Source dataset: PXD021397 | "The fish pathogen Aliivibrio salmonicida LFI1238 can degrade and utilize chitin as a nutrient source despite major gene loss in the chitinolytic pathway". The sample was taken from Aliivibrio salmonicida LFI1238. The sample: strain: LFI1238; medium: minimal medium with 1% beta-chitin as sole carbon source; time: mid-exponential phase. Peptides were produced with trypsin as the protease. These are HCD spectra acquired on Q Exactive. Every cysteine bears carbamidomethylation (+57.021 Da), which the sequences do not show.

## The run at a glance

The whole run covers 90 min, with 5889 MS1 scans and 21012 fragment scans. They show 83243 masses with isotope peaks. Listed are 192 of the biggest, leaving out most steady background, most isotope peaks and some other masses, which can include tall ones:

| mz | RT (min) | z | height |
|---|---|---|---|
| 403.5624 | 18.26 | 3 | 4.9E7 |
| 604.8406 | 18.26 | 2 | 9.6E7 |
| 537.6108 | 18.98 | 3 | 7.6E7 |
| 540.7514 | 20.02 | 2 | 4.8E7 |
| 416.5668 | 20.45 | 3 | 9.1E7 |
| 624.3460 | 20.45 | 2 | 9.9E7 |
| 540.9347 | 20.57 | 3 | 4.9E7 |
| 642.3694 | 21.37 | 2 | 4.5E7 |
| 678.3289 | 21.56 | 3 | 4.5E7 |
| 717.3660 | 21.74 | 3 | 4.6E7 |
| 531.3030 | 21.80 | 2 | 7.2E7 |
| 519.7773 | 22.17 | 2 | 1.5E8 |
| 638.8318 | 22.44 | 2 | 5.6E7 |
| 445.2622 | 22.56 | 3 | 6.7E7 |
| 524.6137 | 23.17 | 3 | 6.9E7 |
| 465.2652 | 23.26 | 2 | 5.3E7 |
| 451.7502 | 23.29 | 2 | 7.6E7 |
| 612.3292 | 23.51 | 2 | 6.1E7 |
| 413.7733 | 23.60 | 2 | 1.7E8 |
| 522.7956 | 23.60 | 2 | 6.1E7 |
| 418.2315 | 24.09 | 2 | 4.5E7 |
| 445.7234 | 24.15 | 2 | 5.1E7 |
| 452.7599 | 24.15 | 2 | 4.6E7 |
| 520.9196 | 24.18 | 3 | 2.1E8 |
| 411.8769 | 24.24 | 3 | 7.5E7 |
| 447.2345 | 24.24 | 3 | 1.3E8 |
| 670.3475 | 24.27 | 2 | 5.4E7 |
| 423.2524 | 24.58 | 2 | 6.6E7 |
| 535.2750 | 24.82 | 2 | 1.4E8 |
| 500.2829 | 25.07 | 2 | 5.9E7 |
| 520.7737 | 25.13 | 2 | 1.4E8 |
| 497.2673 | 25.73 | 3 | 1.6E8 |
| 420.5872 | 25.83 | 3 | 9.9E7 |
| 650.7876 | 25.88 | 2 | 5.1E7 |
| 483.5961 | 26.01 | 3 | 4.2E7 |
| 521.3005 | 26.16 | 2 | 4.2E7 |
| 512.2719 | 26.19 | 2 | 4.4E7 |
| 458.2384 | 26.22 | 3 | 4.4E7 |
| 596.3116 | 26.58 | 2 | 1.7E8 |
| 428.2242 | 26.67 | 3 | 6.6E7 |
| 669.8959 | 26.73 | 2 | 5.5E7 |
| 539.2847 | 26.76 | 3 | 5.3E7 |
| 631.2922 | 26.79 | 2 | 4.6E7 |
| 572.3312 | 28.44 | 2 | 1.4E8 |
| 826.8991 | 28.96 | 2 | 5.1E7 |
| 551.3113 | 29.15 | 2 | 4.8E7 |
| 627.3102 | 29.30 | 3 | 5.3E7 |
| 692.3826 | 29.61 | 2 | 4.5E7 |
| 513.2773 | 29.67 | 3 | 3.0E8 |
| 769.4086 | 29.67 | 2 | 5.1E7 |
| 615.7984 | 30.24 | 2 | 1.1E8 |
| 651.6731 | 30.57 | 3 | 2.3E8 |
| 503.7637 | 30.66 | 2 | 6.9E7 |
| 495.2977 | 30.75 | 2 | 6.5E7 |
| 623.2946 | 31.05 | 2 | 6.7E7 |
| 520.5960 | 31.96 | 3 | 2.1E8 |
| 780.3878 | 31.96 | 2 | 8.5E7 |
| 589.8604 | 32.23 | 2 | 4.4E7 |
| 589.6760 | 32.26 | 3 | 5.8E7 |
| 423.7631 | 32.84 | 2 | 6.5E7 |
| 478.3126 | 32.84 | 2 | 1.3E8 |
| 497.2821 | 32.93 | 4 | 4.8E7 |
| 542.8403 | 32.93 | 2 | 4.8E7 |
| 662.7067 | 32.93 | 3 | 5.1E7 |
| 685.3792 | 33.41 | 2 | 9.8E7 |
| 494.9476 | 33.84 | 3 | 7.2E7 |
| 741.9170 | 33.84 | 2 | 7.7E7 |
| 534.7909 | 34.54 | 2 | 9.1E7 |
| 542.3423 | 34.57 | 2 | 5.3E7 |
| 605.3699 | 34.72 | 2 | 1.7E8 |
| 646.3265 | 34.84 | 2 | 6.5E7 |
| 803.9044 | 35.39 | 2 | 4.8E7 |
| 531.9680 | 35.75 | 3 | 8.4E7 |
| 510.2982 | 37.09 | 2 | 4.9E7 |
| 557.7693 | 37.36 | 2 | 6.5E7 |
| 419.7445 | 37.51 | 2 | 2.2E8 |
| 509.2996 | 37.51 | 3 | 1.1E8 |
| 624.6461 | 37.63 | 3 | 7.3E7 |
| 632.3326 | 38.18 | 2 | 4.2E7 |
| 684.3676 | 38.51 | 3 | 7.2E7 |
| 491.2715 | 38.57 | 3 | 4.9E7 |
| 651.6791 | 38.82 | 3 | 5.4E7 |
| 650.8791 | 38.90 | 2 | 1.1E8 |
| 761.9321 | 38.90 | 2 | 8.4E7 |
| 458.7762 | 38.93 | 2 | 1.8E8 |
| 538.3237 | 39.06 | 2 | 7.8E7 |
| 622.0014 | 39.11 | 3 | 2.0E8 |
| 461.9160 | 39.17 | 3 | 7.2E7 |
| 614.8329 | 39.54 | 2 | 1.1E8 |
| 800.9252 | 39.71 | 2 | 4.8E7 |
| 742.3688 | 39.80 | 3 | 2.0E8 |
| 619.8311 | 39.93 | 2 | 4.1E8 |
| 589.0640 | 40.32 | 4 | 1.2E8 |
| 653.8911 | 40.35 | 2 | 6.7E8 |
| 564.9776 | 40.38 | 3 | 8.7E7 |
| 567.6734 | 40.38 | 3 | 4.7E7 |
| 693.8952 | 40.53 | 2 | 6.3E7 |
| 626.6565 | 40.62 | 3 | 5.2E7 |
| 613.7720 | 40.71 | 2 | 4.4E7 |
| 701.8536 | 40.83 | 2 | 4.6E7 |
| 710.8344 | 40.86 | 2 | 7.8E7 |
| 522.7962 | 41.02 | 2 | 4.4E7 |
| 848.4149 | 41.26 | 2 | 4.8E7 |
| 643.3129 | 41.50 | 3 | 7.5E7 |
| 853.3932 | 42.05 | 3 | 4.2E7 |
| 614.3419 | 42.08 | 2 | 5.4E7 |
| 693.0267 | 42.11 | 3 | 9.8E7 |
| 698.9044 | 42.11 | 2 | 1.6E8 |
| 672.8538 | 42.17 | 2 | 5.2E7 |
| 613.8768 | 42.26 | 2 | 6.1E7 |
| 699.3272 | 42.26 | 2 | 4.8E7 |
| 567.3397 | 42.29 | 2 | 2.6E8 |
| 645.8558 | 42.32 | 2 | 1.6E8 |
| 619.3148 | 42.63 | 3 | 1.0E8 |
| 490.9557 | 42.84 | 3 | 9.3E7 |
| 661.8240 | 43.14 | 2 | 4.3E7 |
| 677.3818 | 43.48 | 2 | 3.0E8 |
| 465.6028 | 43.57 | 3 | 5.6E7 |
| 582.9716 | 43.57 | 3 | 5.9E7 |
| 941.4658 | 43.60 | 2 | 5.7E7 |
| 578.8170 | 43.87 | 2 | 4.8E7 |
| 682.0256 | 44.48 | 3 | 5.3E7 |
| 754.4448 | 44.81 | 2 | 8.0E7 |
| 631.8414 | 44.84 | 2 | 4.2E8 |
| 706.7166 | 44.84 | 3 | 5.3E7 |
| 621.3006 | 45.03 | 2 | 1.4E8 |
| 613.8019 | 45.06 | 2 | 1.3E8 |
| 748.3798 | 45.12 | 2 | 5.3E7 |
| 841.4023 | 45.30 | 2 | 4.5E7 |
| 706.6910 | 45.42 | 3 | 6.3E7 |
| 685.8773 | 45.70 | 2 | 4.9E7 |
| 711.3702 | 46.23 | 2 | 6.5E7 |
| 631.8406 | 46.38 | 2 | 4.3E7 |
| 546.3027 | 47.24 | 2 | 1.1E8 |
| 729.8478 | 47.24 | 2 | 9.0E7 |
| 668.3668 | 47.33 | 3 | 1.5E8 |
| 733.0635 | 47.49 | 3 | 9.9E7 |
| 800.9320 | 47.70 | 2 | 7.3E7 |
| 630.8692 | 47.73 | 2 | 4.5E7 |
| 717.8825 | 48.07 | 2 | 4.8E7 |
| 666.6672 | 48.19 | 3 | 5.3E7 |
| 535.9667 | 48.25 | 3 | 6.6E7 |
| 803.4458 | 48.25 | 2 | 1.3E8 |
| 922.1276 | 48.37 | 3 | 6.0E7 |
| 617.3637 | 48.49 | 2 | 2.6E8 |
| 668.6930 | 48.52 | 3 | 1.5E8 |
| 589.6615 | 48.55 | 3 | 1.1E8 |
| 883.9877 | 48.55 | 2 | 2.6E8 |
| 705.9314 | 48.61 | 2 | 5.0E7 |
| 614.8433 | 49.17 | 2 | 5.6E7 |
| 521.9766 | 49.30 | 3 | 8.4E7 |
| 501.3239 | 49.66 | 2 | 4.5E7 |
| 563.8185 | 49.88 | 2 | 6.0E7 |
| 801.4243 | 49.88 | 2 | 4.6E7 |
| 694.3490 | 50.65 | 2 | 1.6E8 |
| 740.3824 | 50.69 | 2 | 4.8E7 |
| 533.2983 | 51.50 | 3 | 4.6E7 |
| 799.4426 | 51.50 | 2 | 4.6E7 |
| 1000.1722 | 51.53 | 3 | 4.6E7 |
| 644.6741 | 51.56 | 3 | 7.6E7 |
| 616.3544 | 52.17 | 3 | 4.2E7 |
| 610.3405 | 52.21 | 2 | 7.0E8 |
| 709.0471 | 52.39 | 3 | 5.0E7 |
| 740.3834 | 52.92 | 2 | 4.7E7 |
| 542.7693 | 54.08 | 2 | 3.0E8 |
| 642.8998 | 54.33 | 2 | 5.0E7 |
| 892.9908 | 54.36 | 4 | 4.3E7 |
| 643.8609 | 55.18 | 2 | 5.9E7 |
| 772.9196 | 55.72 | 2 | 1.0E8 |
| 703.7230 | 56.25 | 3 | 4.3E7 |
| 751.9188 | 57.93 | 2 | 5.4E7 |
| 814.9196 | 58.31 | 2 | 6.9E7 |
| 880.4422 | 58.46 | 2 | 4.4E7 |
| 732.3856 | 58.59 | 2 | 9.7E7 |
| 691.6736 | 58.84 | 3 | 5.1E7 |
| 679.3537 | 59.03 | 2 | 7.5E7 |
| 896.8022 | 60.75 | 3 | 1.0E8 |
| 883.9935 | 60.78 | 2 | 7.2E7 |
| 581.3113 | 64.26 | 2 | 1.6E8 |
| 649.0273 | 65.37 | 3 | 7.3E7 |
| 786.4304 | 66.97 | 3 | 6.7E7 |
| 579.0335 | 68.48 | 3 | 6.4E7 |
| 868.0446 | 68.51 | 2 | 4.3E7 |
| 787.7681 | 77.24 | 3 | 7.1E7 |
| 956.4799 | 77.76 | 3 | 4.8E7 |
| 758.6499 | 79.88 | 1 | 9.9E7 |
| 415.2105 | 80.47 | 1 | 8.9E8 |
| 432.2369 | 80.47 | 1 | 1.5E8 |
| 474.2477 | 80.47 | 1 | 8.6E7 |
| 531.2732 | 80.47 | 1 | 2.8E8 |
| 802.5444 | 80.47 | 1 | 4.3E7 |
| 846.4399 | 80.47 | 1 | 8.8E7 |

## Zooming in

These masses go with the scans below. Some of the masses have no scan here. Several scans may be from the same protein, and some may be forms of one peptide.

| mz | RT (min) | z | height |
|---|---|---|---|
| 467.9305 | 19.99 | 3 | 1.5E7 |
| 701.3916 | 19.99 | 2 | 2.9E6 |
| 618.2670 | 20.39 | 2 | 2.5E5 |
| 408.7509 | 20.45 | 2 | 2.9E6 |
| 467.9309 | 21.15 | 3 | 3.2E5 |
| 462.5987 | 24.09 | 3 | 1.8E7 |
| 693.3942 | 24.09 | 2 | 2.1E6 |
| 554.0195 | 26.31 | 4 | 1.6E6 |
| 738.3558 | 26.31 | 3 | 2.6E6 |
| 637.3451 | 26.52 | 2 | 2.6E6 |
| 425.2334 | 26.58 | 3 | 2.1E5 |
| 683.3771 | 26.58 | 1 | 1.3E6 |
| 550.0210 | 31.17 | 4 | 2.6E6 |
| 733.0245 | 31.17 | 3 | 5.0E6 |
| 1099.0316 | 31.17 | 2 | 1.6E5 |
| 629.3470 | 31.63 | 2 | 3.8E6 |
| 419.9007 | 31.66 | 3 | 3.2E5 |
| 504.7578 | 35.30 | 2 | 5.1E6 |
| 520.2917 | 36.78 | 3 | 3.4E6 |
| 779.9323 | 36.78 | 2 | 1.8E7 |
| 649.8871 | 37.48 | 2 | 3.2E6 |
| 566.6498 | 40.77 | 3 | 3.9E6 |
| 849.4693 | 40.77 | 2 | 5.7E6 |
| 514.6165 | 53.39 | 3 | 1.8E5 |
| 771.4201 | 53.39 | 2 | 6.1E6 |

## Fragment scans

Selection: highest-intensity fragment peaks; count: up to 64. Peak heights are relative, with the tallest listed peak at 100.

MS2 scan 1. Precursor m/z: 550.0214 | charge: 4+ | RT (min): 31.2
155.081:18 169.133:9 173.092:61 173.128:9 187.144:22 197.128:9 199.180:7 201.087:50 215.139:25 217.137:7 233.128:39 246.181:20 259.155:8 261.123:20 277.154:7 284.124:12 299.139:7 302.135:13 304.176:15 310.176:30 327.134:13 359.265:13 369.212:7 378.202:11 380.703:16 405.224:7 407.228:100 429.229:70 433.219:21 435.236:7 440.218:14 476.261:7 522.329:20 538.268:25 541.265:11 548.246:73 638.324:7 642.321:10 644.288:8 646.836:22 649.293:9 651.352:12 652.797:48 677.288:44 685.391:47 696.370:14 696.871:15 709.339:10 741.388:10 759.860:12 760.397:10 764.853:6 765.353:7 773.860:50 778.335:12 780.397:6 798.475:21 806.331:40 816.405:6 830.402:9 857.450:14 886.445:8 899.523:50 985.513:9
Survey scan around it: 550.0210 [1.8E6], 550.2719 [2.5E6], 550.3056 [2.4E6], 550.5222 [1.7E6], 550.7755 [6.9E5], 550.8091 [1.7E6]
Fragment ions:
310.176,y_2
407.228,y_3
538.268,y_4
651.352,y_5
780.397,y_6
646.836,y_10^2+
696.370,y_11^2+
304.176,b_2
433.219,b_3
548.246,b_4
677.288,b_5
806.331,b_6
652.797,b_10^2+
709.339,b_11^2+
773.860,b_12^2+
830.402,b_13^2+
261.123,y_4-NH3^2+
638.324,y_10-NH3^2+
816.405,y_13-H2O^2+
644.288,b_10-NH3^2+
764.853,b_12-H2O^2+
765.353,b_12-NH3^2+
405.224,a_3
649.293,a_5
778.335,a_6
696.871,y_11^2+ isotope
Proposed peptide: RFEDEEVQRDIEIMPYK
Certainty: secure
Protein: Chaperone protein DnaK (dnaK, B6EKA1)
Further peaks fit a co-eluting peptide: AETLYYIVK (2+), giving b_2 201.087, y_2 246.181, b_3 302.135, y_3 359.265, y_4 522.329, y_5 685.391, y_6 798.475, y_7 899.523

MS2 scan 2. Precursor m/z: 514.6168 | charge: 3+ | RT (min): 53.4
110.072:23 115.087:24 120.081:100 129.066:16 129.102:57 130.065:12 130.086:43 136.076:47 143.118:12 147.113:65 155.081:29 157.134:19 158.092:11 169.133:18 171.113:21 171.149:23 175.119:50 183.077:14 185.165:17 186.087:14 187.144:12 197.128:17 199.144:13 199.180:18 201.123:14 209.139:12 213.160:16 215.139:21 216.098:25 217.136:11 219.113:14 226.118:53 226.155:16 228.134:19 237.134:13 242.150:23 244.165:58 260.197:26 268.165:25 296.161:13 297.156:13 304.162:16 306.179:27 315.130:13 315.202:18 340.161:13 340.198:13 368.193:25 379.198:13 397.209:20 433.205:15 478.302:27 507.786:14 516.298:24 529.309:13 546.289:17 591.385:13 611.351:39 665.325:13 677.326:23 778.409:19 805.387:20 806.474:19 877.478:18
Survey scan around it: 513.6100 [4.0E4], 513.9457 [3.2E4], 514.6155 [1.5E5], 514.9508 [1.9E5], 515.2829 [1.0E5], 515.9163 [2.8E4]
Fragment ions:
147.113,y_1
260.197,y_2
478.302,y_4
591.385,y_5
806.474,y_7
516.298,y_9^2+
183.077,b_2
296.161,b_3
397.209,b_4
129.102,y_1-H2O
130.086,y_1-NH3
507.786,y_9-NH3^2+
379.198,b_4-H2O
155.081,a_2
268.165,a_3
340.161,int(NPQ)
120.081,F immonium
Proposed peptide: (pyro)-QAITNPQNTLFAIK
Certainty: secure
Protein: Chaperone protein DnaK (dnaK, B6EKA1)
Further peaks fit a co-eluting peptide: HVLEADLVIGAVLIPGAAAPK (4+), giving b_2 237.134, y_2 244.165, y_3 315.202, y_7 611.351, b_6 665.325, b_7 778.409, b_8 877.478

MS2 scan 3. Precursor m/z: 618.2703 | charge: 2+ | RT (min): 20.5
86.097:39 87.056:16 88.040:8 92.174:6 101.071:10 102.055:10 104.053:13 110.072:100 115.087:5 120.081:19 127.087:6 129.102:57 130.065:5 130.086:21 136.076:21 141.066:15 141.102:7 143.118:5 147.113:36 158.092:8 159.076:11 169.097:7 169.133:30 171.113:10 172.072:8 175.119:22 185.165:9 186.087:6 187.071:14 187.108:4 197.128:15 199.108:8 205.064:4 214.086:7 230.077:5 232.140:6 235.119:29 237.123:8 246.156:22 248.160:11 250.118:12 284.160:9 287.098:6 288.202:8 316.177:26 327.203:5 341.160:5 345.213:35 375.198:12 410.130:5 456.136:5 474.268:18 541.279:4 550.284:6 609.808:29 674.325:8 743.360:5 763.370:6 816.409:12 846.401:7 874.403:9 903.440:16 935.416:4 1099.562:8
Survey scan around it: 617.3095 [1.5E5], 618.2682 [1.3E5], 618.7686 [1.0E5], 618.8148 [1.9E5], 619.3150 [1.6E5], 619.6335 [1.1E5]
Fragment ions:
175.119,y_1
246.156,y_2
375.198,y_3
474.268,y_4
763.370,y_6
935.416,y_8
187.071,b_2
158.092,y_1-NH3
674.325,y_5-H2O
456.136,b_5-NH3
159.076,a_2
87.056,N immonium
88.040,D immonium
102.055,E immonium
Proposed peptide: ADNGDAW(diox)VEAR
Certainty: uncertain
Protein: Chaperone protein DnaK (dnaK, B6EKA1), if the peptide is right

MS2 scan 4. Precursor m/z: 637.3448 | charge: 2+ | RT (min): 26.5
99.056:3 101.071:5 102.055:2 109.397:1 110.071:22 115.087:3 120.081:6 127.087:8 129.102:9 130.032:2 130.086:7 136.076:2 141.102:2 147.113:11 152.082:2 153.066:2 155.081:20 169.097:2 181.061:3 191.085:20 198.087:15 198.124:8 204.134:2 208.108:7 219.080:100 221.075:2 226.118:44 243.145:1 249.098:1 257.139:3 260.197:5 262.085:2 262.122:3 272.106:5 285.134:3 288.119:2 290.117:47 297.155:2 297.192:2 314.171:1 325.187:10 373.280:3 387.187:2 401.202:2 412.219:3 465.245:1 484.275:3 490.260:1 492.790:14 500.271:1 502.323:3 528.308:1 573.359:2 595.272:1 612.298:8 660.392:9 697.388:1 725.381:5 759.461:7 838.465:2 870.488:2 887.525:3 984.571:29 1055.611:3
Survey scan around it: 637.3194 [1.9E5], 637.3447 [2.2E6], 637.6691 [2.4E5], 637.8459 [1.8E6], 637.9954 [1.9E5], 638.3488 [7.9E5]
Fragment ions:
147.113,y_1
260.197,y_2
373.280,y_3
502.323,y_4
573.359,y_5
660.392,y_6
759.461,y_7
887.525,y_8
984.571,y_9
492.790,y_9^2+
1055.611,y_10
528.308,y_10^2+
219.080,b_2
290.117,b_3
129.102,y_1-H2O
130.086,y_1-NH3
870.488,y_8-NH3
484.275,y_9-NH3^2+
155.081,b_2-CH4SO
226.118,b_3-CH4SO
272.106,b_3-H2O
191.085,a_2
262.122,a_3
141.102,int(AP-CO)
169.097,int(AP)
288.119,int(SAE)
297.155,int(APQ)
314.171,int(AEI)
325.187,int(PQV)
387.187,int(VSAE)
401.202,int(SAEI)
412.219,int(PQVS)
612.298,int(PQVSAE)
101.071,Q immonium
102.055,E immonium
Proposed peptide: M(ox)AAPQVSAEILK
Certainty: secure
Protein: Chaperone protein DnaK (dnaK, B6EKA1)

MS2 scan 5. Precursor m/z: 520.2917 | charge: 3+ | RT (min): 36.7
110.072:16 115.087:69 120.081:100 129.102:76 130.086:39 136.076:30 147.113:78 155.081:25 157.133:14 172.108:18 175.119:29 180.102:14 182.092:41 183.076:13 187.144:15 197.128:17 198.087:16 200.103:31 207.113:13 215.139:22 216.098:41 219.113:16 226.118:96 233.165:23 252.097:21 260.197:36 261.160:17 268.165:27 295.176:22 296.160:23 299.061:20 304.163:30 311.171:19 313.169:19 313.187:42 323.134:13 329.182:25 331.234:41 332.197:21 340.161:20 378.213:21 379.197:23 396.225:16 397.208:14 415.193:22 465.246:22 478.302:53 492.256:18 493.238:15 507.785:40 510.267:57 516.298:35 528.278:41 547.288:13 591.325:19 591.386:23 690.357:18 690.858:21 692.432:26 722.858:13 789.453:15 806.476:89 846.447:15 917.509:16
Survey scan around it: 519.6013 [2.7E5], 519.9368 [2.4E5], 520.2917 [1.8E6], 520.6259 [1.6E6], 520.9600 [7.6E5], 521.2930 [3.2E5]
Against scan 2, this peptide measures about 17.02 Da heavier. The peaks in common include scan 2's y_1, y_2, y_4, y_5, y_7 and y_9^2+. Shifted by that mass: scan 2's b_2 to 200.103, b_3 to 313.187.
Fragment ions:
147.113,y_1
260.197,y_2
331.234,y_3
478.302,y_4
591.386,y_5
692.432,y_6
806.476,y_7
516.298,y_9^2+
200.103,b_2
313.187,b_3
528.278,b_5
129.102,y_1-H2O
130.086,y_1-NH3
789.453,y_7-NH3
917.509,y_8-NH3
507.785,y_9-NH3^2+
182.092,b_2-H2O
183.076,b_2-NH3
295.176,b_3-H2O
296.160,b_3-NH3
396.225,b_4-H2O
397.208,b_4-NH3
510.267,b_5-H2O
172.108,a_2
187.144,int(IT-CO)
197.128,int(IT-H2O)
198.087,int(TN-H2O)
215.139,int(IT)
216.098,int(TN)
219.113,int(FA)
226.118,int(PQ)
233.165,int(LF-CO)
261.160,int(LF)
311.171,int(ITN-H2O)
329.182,int(ITN)
332.197,int(LFA)
340.161,int(NPQ)
120.081,F immonium
Proposed peptide: QAITNPQNTLFAIK
Certainty: secure
Protein: Chaperone protein DnaK (dnaK, B6EKA1)

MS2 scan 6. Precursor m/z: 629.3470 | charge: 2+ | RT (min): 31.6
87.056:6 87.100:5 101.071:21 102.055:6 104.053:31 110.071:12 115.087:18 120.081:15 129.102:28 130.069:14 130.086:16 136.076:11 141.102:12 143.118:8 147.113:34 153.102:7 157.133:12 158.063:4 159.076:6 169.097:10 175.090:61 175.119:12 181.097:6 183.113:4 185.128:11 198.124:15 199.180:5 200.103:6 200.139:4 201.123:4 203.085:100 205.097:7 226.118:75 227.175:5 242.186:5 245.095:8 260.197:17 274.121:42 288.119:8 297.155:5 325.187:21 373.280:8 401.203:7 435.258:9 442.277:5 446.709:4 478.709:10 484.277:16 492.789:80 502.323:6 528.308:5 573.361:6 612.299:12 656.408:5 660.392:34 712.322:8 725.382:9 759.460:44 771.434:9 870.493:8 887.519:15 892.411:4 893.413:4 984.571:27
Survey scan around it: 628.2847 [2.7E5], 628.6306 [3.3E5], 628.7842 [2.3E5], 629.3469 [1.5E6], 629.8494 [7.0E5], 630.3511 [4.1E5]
Compared with scan 4, the neutral mass is about 16.00 Da lighter. The peaks in common include scan 4's y_4, y_5, y_6, y_7, y_8, y_9, y_9^2+ and y_10^2+. Shifted by that mass: that scan's b_2 to 203.085, b_3 to 274.121.
Fragment ions:
147.113,y_1
260.197,y_2
373.280,y_3
502.323,y_4
573.361,y_5
660.392,y_6
759.460,y_7
887.519,y_8
984.571,y_9
492.789,y_9^2+
528.308,y_10^2+
203.085,b_2
274.121,b_3
129.102,y_1-H2O
130.086,y_1-NH3
242.186,y_2-H2O
870.493,y_8-NH3
435.258,y_8-H2O^2+
484.277,y_9-NH3^2+
175.090,a_2
141.102,int(AP-CO)
159.076,int(SA)
169.097,int(AP)
198.124,int(PQ-CO)
199.180,int(IL-CO)
226.118,int(PQ)
227.175,int(IL)
288.119,int(SAE)
297.155,int(APQ)
325.187,int(PQV)
401.203,int(SAEI)
612.299,int(PQVSAE)
101.071,Q immonium
102.055,E immonium
104.053,M immonium
Proposed peptide: MAAPQVSAEILK
Certainty: secure
Protein: Chaperone protein DnaK (dnaK, B6EKA1)

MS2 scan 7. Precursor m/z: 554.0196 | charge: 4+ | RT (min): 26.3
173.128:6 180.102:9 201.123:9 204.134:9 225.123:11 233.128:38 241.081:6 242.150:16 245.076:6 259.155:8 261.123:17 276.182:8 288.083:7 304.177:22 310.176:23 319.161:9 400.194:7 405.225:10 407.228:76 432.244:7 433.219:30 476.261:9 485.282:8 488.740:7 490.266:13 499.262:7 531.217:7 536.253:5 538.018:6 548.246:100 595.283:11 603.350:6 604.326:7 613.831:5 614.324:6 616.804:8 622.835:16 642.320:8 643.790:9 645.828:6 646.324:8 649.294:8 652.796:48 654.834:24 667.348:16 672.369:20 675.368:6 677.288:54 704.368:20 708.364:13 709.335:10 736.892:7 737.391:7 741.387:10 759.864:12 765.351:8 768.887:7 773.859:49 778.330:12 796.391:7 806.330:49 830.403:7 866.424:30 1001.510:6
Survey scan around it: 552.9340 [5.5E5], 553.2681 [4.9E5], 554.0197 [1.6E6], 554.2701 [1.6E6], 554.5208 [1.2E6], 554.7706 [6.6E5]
Against scan 1, this peptide measures about 15.99 Da heavier. Recurring here: scan 1's b_5, b_6, b_10^2+, b_11^2+, b_12^2+, b_13^2+, y_2 and y_3. Moved by the same mass, divided by the ion's charge: that scan's y_5 to 667.348, y_6 to 796.391, y_10^2+ to 654.834, y_11^2+ to 704.368.
Fragment ions:
310.176,y_2
407.228,y_3
667.348,y_5
796.391,y_6
654.834,y_10^2+
704.368,y_11^2+
768.887,y_12^2+
304.177,b_2
433.219,b_3
548.246,b_4
677.288,b_5
806.330,b_6
595.283,b_9^2+
652.796,b_10^2+
709.335,b_11^2+
773.859,b_12^2+
830.403,b_13^2+
490.266,y_4-CH4SO
536.253,y_4-H2O
603.350,y_5-CH4SO
622.835,y_10-CH4SO^2+
645.828,y_10-H2O^2+
646.324,y_10-NH3^2+
672.369,y_11-CH4SO^2+
736.892,y_12-CH4SO^2+
531.217,b_4-NH3
643.790,b_10-H2O^2+
765.351,b_12-NH3^2+
276.182,a_2
405.225,a_3
649.294,a_5
778.330,a_6
538.018,precursor-CH4SO^4+
233.128,int(PY-CO)
245.076,int(ED)
261.123,int(PY)
400.194,int(QRD)
499.262,int(VQRD)
737.391,y_12-CH4SO^2+ isotope
Proposed peptide: RFEDEEVQRDIEIM(ox)PYK
Certainty: secure
Protein: Chaperone protein DnaK (dnaK, B6EKA1)

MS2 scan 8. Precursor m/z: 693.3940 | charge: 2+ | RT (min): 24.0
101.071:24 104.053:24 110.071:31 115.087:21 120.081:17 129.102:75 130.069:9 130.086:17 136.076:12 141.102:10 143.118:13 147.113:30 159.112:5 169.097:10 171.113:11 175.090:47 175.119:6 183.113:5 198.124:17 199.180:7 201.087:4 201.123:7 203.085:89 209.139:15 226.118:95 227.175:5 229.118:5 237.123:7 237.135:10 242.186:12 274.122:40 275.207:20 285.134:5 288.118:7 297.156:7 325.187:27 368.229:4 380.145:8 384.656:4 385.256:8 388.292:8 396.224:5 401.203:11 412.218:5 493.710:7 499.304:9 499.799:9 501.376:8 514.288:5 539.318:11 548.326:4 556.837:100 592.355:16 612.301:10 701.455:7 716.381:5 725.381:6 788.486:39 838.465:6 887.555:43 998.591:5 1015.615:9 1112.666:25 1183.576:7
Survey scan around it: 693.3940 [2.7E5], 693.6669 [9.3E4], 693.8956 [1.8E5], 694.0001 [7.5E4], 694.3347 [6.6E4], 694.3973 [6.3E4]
Compared with scan 6, the neutral mass is about 128.09 Da heavier. Shared peaks include scan 6's b_2, b_3 and y_1. Moved by the same mass: scan 6's y_2 to 388.292 (y_3 here), y_3 to 501.376 (y_4 here), y_5 to 701.455 (y_6 here), y_6 to 788.486 (y_7 here), y_7 to 887.555 (y_8 here).
Fragment ions:
147.113,y_1
275.207,y_2
388.292,y_3
501.376,y_4
701.455,y_6
788.486,y_7
887.555,y_8
1015.615,y_9
1112.666,y_10
556.837,y_10^2+
592.355,y_11^2+
203.085,b_2
274.122,b_3
129.102,y_1-H2O
130.086,y_1-NH3
998.591,y_9-NH3
499.304,y_9-H2O^2+
499.799,y_9-NH3^2+
548.326,y_10-NH3^2+
175.090,a_2
141.102,int(AP-CO)
169.097,int(AP)
198.124,int(PQ-CO)
199.180,int(IL-CO)
201.087,int(AE)
226.118,int(PQ)
227.175,int(IL)
242.186,int(LK)
288.118,int(SAE)
297.156,int(APQ)
325.187,int(PQV)
396.224,int(APQV)
401.203,int(SAEI)
412.218,int(PQVS)
612.301,int(PQVSAE)
101.071,Q immonium
104.053,M immonium
Proposed peptide: MAAPQVSAEILKK
Certainty: secure
Protein: Chaperone protein DnaK (dnaK, B6EKA1)

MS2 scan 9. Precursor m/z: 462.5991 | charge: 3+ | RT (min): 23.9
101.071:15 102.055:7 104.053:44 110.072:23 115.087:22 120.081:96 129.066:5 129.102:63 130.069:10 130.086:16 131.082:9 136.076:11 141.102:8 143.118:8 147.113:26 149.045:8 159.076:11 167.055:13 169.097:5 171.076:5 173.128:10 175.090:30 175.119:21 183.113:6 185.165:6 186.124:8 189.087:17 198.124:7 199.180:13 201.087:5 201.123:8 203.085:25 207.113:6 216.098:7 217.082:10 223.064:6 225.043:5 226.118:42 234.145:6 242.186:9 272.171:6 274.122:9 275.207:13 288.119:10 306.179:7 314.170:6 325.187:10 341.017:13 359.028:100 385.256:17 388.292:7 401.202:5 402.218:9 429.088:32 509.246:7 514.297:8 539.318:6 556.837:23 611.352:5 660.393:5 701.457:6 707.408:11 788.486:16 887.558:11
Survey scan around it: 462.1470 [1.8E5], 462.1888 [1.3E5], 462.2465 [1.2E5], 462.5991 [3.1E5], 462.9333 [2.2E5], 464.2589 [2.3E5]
The same neutral mass as scan 8, in a different charge state and at about the same time. Shared peaks include scan 8's b_3, y_1, y_2, y_3, y_6, y_7, y_8 and y_10^2+.
Fragment ions:
147.113,y_1
275.207,y_2
388.292,y_3
701.457,y_6
788.486,y_7
887.558,y_8
556.837,y_10^2+
203.085,b_2
274.122,b_3
129.102,y_1-H2O
130.086,y_1-NH3
175.090,a_2
288.119,int(SAE)
314.170,int(AEI)
325.187,int(PQV)
401.202,int(SAEI)
101.071,Q immonium
102.055,E immonium
104.053,M immonium
Proposed peptide: MAAPQVSAEILKK
Certainty: secure
Protein: Chaperone protein DnaK (dnaK, B6EKA1)

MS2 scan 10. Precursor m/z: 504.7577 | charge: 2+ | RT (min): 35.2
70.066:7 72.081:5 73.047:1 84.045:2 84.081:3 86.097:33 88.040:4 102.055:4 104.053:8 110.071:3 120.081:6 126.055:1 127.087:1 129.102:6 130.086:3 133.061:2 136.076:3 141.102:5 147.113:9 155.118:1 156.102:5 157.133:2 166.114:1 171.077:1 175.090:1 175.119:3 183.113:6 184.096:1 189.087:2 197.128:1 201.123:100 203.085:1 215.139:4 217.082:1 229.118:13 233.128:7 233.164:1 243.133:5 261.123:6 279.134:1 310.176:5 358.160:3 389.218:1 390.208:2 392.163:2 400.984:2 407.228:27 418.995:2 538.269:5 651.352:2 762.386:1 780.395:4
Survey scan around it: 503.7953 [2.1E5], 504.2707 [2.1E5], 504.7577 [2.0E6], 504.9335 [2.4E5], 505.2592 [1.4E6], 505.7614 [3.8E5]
Relative to scan 1, the neutral mass is about 1188.56 Da lighter. The peaks in common include that scan's y_2, y_3, y_4, y_5 and y_6.
Fragment ions:
147.113,y_1
310.176,y_2
407.228,y_3
538.269,y_4
651.352,y_5
780.395,y_6
229.118,b_2
358.160,b_3
129.102,y_1-H2O
130.086,y_1-NH3
389.218,y_3-H2O
261.123,y_4-NH3^2+
762.386,y_6-H2O
88.040,a_1
201.123,a_2
215.139,int(IE-CO)
243.133,int(IE)
392.163,int(MPY)
70.066,P immonium
84.045,E-H2O immonium
84.081,K-NH3 immonium
86.097,L/I immonium
102.055,E immonium
104.053,M immonium
136.076,Y immonium
Proposed peptide: DIEIMPYK
Certainty: secure
Protein: Chaperone protein DnaK (dnaK, B6EKA1)

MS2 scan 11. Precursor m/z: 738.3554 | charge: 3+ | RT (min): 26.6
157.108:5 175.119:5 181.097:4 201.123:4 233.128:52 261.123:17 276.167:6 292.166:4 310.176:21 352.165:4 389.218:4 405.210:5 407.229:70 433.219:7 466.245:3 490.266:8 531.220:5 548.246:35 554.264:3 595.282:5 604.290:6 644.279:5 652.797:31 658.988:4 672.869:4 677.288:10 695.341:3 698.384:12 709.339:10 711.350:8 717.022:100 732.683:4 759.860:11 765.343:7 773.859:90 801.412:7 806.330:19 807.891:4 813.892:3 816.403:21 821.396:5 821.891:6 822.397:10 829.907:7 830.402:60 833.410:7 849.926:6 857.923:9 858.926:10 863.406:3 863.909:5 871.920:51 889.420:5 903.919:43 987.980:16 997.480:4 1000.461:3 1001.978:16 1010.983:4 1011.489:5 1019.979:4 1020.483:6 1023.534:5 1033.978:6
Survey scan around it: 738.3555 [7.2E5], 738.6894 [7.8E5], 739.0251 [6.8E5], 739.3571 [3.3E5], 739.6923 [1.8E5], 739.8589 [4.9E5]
Same neutral mass as scan 7, in a different charge state and at about the same time. Recurring here: that scan's b_6, b_9^2+, b_10^2+, b_11^2+, b_12^2+, b_13^2+, y_2 and y_3.
Fragment ions:
310.176,y_2
407.229,y_3
554.264,y_4
833.410,y_13^2+
433.219,b_3
548.246,b_4
677.288,b_5
806.330,b_6
595.282,b_9^2+
652.797,b_10^2+
709.339,b_11^2+
773.859,b_12^2+
830.402,b_13^2+
903.919,b_14^2+
1033.978,b_16^2+
292.166,y_2-H2O
389.218,y_3-H2O
490.266,y_4-CH4SO
801.412,y_13-CH4SO^2+
1019.979,y_16-H2O^2+
531.220,b_4-NH3
644.279,b_10-NH3^2+
765.343,b_12-NH3^2+
821.396,b_13-H2O^2+
821.891,b_13-NH3^2+
717.022,precursor-CH4SO^3+
732.683,precursor-NH3^3+
233.128,int(PY-CO)
261.123,int(PY)
822.397,b_13-NH3^2+ isotope
1020.483,y_16-H2O^2+ isotope
Proposed peptide: RFEDEEVQRDIEIM(ox)PYK
Certainty: secure
Protein: Chaperone protein DnaK (dnaK, B6EKA1)

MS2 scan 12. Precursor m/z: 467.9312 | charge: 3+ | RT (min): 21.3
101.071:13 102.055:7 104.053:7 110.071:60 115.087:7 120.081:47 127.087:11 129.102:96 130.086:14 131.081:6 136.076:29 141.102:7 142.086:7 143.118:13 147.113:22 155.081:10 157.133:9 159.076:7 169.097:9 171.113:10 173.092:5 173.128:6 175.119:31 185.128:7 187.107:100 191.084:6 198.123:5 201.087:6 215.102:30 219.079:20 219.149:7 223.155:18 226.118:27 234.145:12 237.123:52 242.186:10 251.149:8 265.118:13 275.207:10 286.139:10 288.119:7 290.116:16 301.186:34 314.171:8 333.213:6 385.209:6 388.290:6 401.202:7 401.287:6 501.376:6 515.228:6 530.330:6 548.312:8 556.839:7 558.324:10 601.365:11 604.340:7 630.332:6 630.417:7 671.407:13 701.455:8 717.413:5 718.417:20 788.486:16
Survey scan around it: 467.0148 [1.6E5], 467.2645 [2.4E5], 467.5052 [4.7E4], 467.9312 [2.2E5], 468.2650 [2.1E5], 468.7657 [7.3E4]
Against scan 9, the neutral mass is about 16.00 Da heavier. Recurring here: that scan's y_1, y_2, y_3, y_6, y_7 and y_10^2+. Moved by the same mass: that scan's b_2 to 219.079, b_3 to 290.116.
Fragment ions:
147.113,y_1
275.207,y_2
388.290,y_3
501.376,y_4
630.417,y_5
701.455,y_6
788.486,y_7
556.839,y_10^2+
219.079,b_2
290.116,b_3
515.228,b_5
129.102,y_1-H2O
130.086,y_1-NH3
155.081,b_2-CH4SO
226.118,b_3-CH4SO
191.084,a_2
101.071,Q immonium
102.055,E immonium
104.053,M immonium
Proposed peptide: M(ox)AAPQVSAEILKK
Certainty: secure
Protein: Chaperone protein DnaK (dnaK, B6EKA1)

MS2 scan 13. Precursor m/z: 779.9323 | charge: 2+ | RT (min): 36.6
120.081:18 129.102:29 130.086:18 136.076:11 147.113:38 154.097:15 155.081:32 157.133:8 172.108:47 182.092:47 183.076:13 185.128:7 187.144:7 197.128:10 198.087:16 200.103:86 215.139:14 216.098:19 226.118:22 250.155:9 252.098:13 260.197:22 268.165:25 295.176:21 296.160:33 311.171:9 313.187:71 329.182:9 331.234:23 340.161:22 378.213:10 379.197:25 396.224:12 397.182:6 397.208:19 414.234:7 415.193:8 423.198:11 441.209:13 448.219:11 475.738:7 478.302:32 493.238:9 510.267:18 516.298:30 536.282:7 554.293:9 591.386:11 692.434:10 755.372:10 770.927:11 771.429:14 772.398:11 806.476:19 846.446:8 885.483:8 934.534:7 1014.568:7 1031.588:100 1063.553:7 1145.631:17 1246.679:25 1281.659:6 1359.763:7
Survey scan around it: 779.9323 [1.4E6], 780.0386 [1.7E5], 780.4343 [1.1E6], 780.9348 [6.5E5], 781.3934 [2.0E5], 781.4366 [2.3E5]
Same neutral mass as scan 5, in a different charge state and at about the same time. Shared peaks include that scan's y_1, y_2, y_3, y_4, y_5, y_6, y_7 and y_9^2+.
Fragment ions:
147.113,y_1
260.197,y_2
331.234,y_3
478.302,y_4
591.386,y_5
692.434,y_6
806.476,y_7
934.534,y_8
1031.588,y_9
516.298,y_9^2+
1145.631,y_10
1246.679,y_11
1359.763,y_12
200.103,b_2
313.187,b_3
414.234,b_4
129.102,y_1-H2O
130.086,y_1-NH3
1014.568,y_9-NH3
182.092,b_2-H2O
183.076,b_2-NH3
295.176,b_3-H2O
296.160,b_3-NH3
396.224,b_4-H2O
397.208,b_4-NH3
510.267,b_5-H2O
1063.553,b_10-H2O
1281.659,b_12-H2O
172.108,a_2
770.927,precursor-H2O^2+
157.133,int(AI-CO)
185.128,int(AI)
187.144,int(IT-CO)
197.128,int(IT-H2O)
198.087,int(TN-H2O)
215.139,int(IT)
216.098,int(TN)
226.118,int(PQ)
311.171,int(ITN-H2O)
329.182,int(ITN)
340.161,int(NPQ)
441.209,int(TNPQ)
554.293,int(PQNTL)
120.081,F immonium
771.429,precursor-H2O^2+ isotope
Proposed peptide: QAITNPQNTLFAIK
Certainty: secure
Protein: Chaperone protein DnaK (dnaK, B6EKA1)

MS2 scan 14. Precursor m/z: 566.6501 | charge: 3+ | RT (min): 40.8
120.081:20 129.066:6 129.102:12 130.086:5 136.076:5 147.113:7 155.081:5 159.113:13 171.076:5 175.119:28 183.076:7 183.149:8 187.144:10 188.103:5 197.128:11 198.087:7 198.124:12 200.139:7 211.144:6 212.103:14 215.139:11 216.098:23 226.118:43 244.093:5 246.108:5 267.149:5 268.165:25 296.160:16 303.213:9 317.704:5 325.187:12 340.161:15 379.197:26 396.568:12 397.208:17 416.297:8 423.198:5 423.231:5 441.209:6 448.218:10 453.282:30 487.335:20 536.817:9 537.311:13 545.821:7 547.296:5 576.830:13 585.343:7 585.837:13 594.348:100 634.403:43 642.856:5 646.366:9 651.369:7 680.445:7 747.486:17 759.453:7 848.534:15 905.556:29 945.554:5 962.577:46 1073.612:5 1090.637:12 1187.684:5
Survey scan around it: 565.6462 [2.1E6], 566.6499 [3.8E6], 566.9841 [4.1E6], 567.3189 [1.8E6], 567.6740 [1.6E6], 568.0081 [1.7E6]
Against scan 2, this peptide measures about 156.10 Da heavier. The peaks in common include scan 2's b_2, b_3 and b_4. Shifted by that mass: that scan's y_1 to 303.213 (y_2 here), y_2 to 416.297 (y_3 here), y_4 to 634.403 (y_5 here), y_5 to 747.486 (y_6 here), y_7 to 962.577 (y_8 here).
Fragment ions:
175.119,y_1
303.213,y_2
416.297,y_3
487.335,y_4
634.403,y_5
317.704,y_5^2+
747.486,y_6
848.534,y_7
962.577,y_8
1090.637,y_9
545.821,y_9^2+
1187.684,y_10
594.348,y_10^2+
651.369,y_11^2+
183.076,b_2
296.160,b_3
397.208,b_4
200.139,y_3-NH3^2+
945.554,y_8-NH3
1073.612,y_9-NH3
536.817,y_9-H2O^2+
537.311,y_9-NH3^2+
585.343,y_10-H2O^2+
585.837,y_10-NH3^2+
642.856,y_11-NH3^2+
379.197,b_4-H2O
155.081,a_2
268.165,a_3
187.144,int(IT-CO)
188.103,int(TN-CO)
197.128,int(IT-H2O)
198.087,int(TN-H2O)
198.124,int(PQ-CO)
212.103,int(NP)
215.139,int(IT)
216.098,int(TN)
226.118,int(PQ)
340.161,int(NPQ)
441.209,int(TNPQ)
120.081,F immonium
Proposed peptide: (pyro)-QAITNPQNTLFAIKR
Certainty: secure
Protein: Chaperone protein DnaK (dnaK, B6EKA1)

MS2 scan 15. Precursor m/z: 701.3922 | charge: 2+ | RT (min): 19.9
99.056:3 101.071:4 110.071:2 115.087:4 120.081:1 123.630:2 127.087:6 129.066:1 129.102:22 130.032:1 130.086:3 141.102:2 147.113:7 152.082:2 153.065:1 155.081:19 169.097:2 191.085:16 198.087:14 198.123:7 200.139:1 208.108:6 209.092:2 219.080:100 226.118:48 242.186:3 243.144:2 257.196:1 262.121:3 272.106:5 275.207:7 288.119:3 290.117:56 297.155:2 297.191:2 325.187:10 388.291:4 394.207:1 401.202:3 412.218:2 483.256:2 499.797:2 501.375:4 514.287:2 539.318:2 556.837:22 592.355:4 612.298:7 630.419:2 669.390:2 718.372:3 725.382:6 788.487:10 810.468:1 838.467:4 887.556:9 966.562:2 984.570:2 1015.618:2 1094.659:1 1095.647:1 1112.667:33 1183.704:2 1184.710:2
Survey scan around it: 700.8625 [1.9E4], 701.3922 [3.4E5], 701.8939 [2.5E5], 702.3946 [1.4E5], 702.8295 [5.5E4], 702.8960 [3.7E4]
The same neutral mass as scan 12, at another charge. Shared peaks include that scan's b_3, y_1, y_2, y_3, y_4, y_5, y_7 and y_10^2+.
Fragment ions:
147.113,y_1
275.207,y_2
388.291,y_3
501.375,y_4
630.419,y_5
788.487,y_7
887.556,y_8
1015.618,y_9
1112.667,y_10
556.837,y_10^2+
1183.704,y_11
592.355,y_11^2+
219.080,b_2
290.117,b_3
129.102,y_1-H2O
130.086,y_1-NH3
257.196,y_2-H2O
499.797,y_9-NH3^2+
1094.659,y_10-H2O
1095.647,y_10-NH3
155.081,b_2-CH4SO
226.118,b_3-CH4SO
272.106,b_3-H2O
191.085,a_2
262.121,a_3
669.390,precursor-CH4SO^2+
141.102,int(AP-CO)
169.097,int(AP)
242.186,int(LK)
288.119,int(SAE)
297.155,int(APQ)
325.187,int(PQV)
401.202,int(SAEI)
412.218,int(PQVS)
483.256,int(PQVSA)
612.298,int(PQVSAE)
101.071,Q immonium
1184.710,y_11 isotope
Proposed peptide: M(ox)AAPQVSAEILKK
Certainty: secure
Protein: Chaperone protein DnaK (dnaK, B6EKA1)

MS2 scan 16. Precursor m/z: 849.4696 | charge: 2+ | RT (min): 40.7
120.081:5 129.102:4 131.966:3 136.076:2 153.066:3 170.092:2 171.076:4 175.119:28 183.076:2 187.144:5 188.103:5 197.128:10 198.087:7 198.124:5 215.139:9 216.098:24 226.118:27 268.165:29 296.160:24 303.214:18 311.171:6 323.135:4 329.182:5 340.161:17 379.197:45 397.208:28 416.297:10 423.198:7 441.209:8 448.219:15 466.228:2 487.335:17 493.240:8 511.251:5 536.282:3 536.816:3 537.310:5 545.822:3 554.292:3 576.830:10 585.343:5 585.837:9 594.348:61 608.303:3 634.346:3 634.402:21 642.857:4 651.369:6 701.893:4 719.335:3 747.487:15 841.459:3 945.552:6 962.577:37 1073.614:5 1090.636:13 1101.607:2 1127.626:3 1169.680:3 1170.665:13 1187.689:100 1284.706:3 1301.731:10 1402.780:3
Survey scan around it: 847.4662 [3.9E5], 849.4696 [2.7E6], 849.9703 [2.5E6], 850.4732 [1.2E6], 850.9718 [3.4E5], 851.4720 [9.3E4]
Same neutral mass as scan 14, at another charge and at about the same time. Recurring here: scan 14's y_5, y_6, y_8, y_9, y_9^2+, y_10, y_10^2+ and y_11^2+.
Fragment ions:
175.119,y_1
303.214,y_2
416.297,y_3
487.335,y_4
634.402,y_5
747.487,y_6
962.577,y_8
1090.636,y_9
545.822,y_9^2+
1187.689,y_10
594.348,y_10^2+
1301.731,y_11
651.369,y_11^2+
1402.780,y_12
701.893,y_12^2+
183.076,b_2
296.160,b_3
397.208,b_4
511.251,b_5
608.303,b_6
945.552,y_8-NH3
1073.614,y_9-NH3
536.816,y_9-H2O^2+
537.310,y_9-NH3^2+
1169.680,y_10-H2O
1170.665,y_10-NH3
585.343,y_10-H2O^2+
585.837,y_10-NH3^2+
1284.706,y_11-NH3
642.857,y_11-NH3^2+
379.197,b_4-H2O
493.240,b_5-H2O
719.335,b_7-NH3
268.165,a_3
187.144,int(IT-CO)
188.103,int(TN-CO)
197.128,int(IT-H2O)
198.087,int(TN-H2O)
198.124,int(PQ-CO)
215.139,int(IT)
216.098,int(TN)
226.118,int(PQ)
311.171,int(ITN-H2O)
329.182,int(ITN)
340.161,int(NPQ)
441.209,int(TNPQ)
554.292,int(PQNTL)
120.081,F immonium
Proposed peptide: (pyro)-QAITNPQNTLFAIKR
Certainty: secure
Protein: Chaperone protein DnaK (dnaK, B6EKA1)

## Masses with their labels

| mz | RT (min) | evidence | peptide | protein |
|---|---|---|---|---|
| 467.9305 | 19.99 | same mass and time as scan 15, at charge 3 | M(ox)AAPQVSAEILKK | dnaK |
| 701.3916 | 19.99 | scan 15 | M(ox)AAPQVSAEILKK | dnaK |
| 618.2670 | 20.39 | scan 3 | ADNGDAW(diox)VEAR (only a guess) | dnaK, if the peptide is right |
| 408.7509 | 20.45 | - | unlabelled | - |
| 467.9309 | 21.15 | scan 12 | M(ox)AAPQVSAEILKK | dnaK |
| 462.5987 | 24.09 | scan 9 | MAAPQVSAEILKK | dnaK |
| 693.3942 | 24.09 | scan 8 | MAAPQVSAEILKK | dnaK |
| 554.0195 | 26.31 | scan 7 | RFEDEEVQRDIEIM(ox)PYK | dnaK |
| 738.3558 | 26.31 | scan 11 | RFEDEEVQRDIEIM(ox)PYK | dnaK |
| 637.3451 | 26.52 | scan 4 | M(ox)AAPQVSAEILK | dnaK |
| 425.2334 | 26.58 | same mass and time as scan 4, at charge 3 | M(ox)AAPQVSAEILK | dnaK |
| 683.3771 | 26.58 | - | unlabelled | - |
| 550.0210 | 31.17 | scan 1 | RFEDEEVQRDIEIMPYK | dnaK |
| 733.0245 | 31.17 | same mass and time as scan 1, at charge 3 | RFEDEEVQRDIEIMPYK | dnaK |
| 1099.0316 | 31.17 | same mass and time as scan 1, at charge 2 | RFEDEEVQRDIEIMPYK | dnaK |
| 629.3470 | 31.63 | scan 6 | MAAPQVSAEILK | dnaK |
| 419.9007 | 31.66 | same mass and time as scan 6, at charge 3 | MAAPQVSAEILK | dnaK |
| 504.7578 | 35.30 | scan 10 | DIEIMPYK | dnaK |
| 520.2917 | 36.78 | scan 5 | QAITNPQNTLFAIK | dnaK |
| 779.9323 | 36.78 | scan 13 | QAITNPQNTLFAIK | dnaK |
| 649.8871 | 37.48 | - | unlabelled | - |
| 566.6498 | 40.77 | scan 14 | (pyro)-QAITNPQNTLFAIKR | dnaK |
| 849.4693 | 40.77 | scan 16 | (pyro)-QAITNPQNTLFAIKR | dnaK |
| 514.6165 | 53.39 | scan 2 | (pyro)-QAITNPQNTLFAIK | dnaK |
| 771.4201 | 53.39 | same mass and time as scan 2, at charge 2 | (pyro)-QAITNPQNTLFAIK | dnaK |

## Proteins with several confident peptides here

- Scans 1, 2, 4, 5, 6, 7, 8, 9, 10, 11, 12, 13, 14, 15 and 16: 6 peptides of Chaperone protein DnaK (dnaK, B6EKA1). These scans cover residues 56-70, 75-91 and 109-121 of its 633 residues. Scan 3 may belong here too.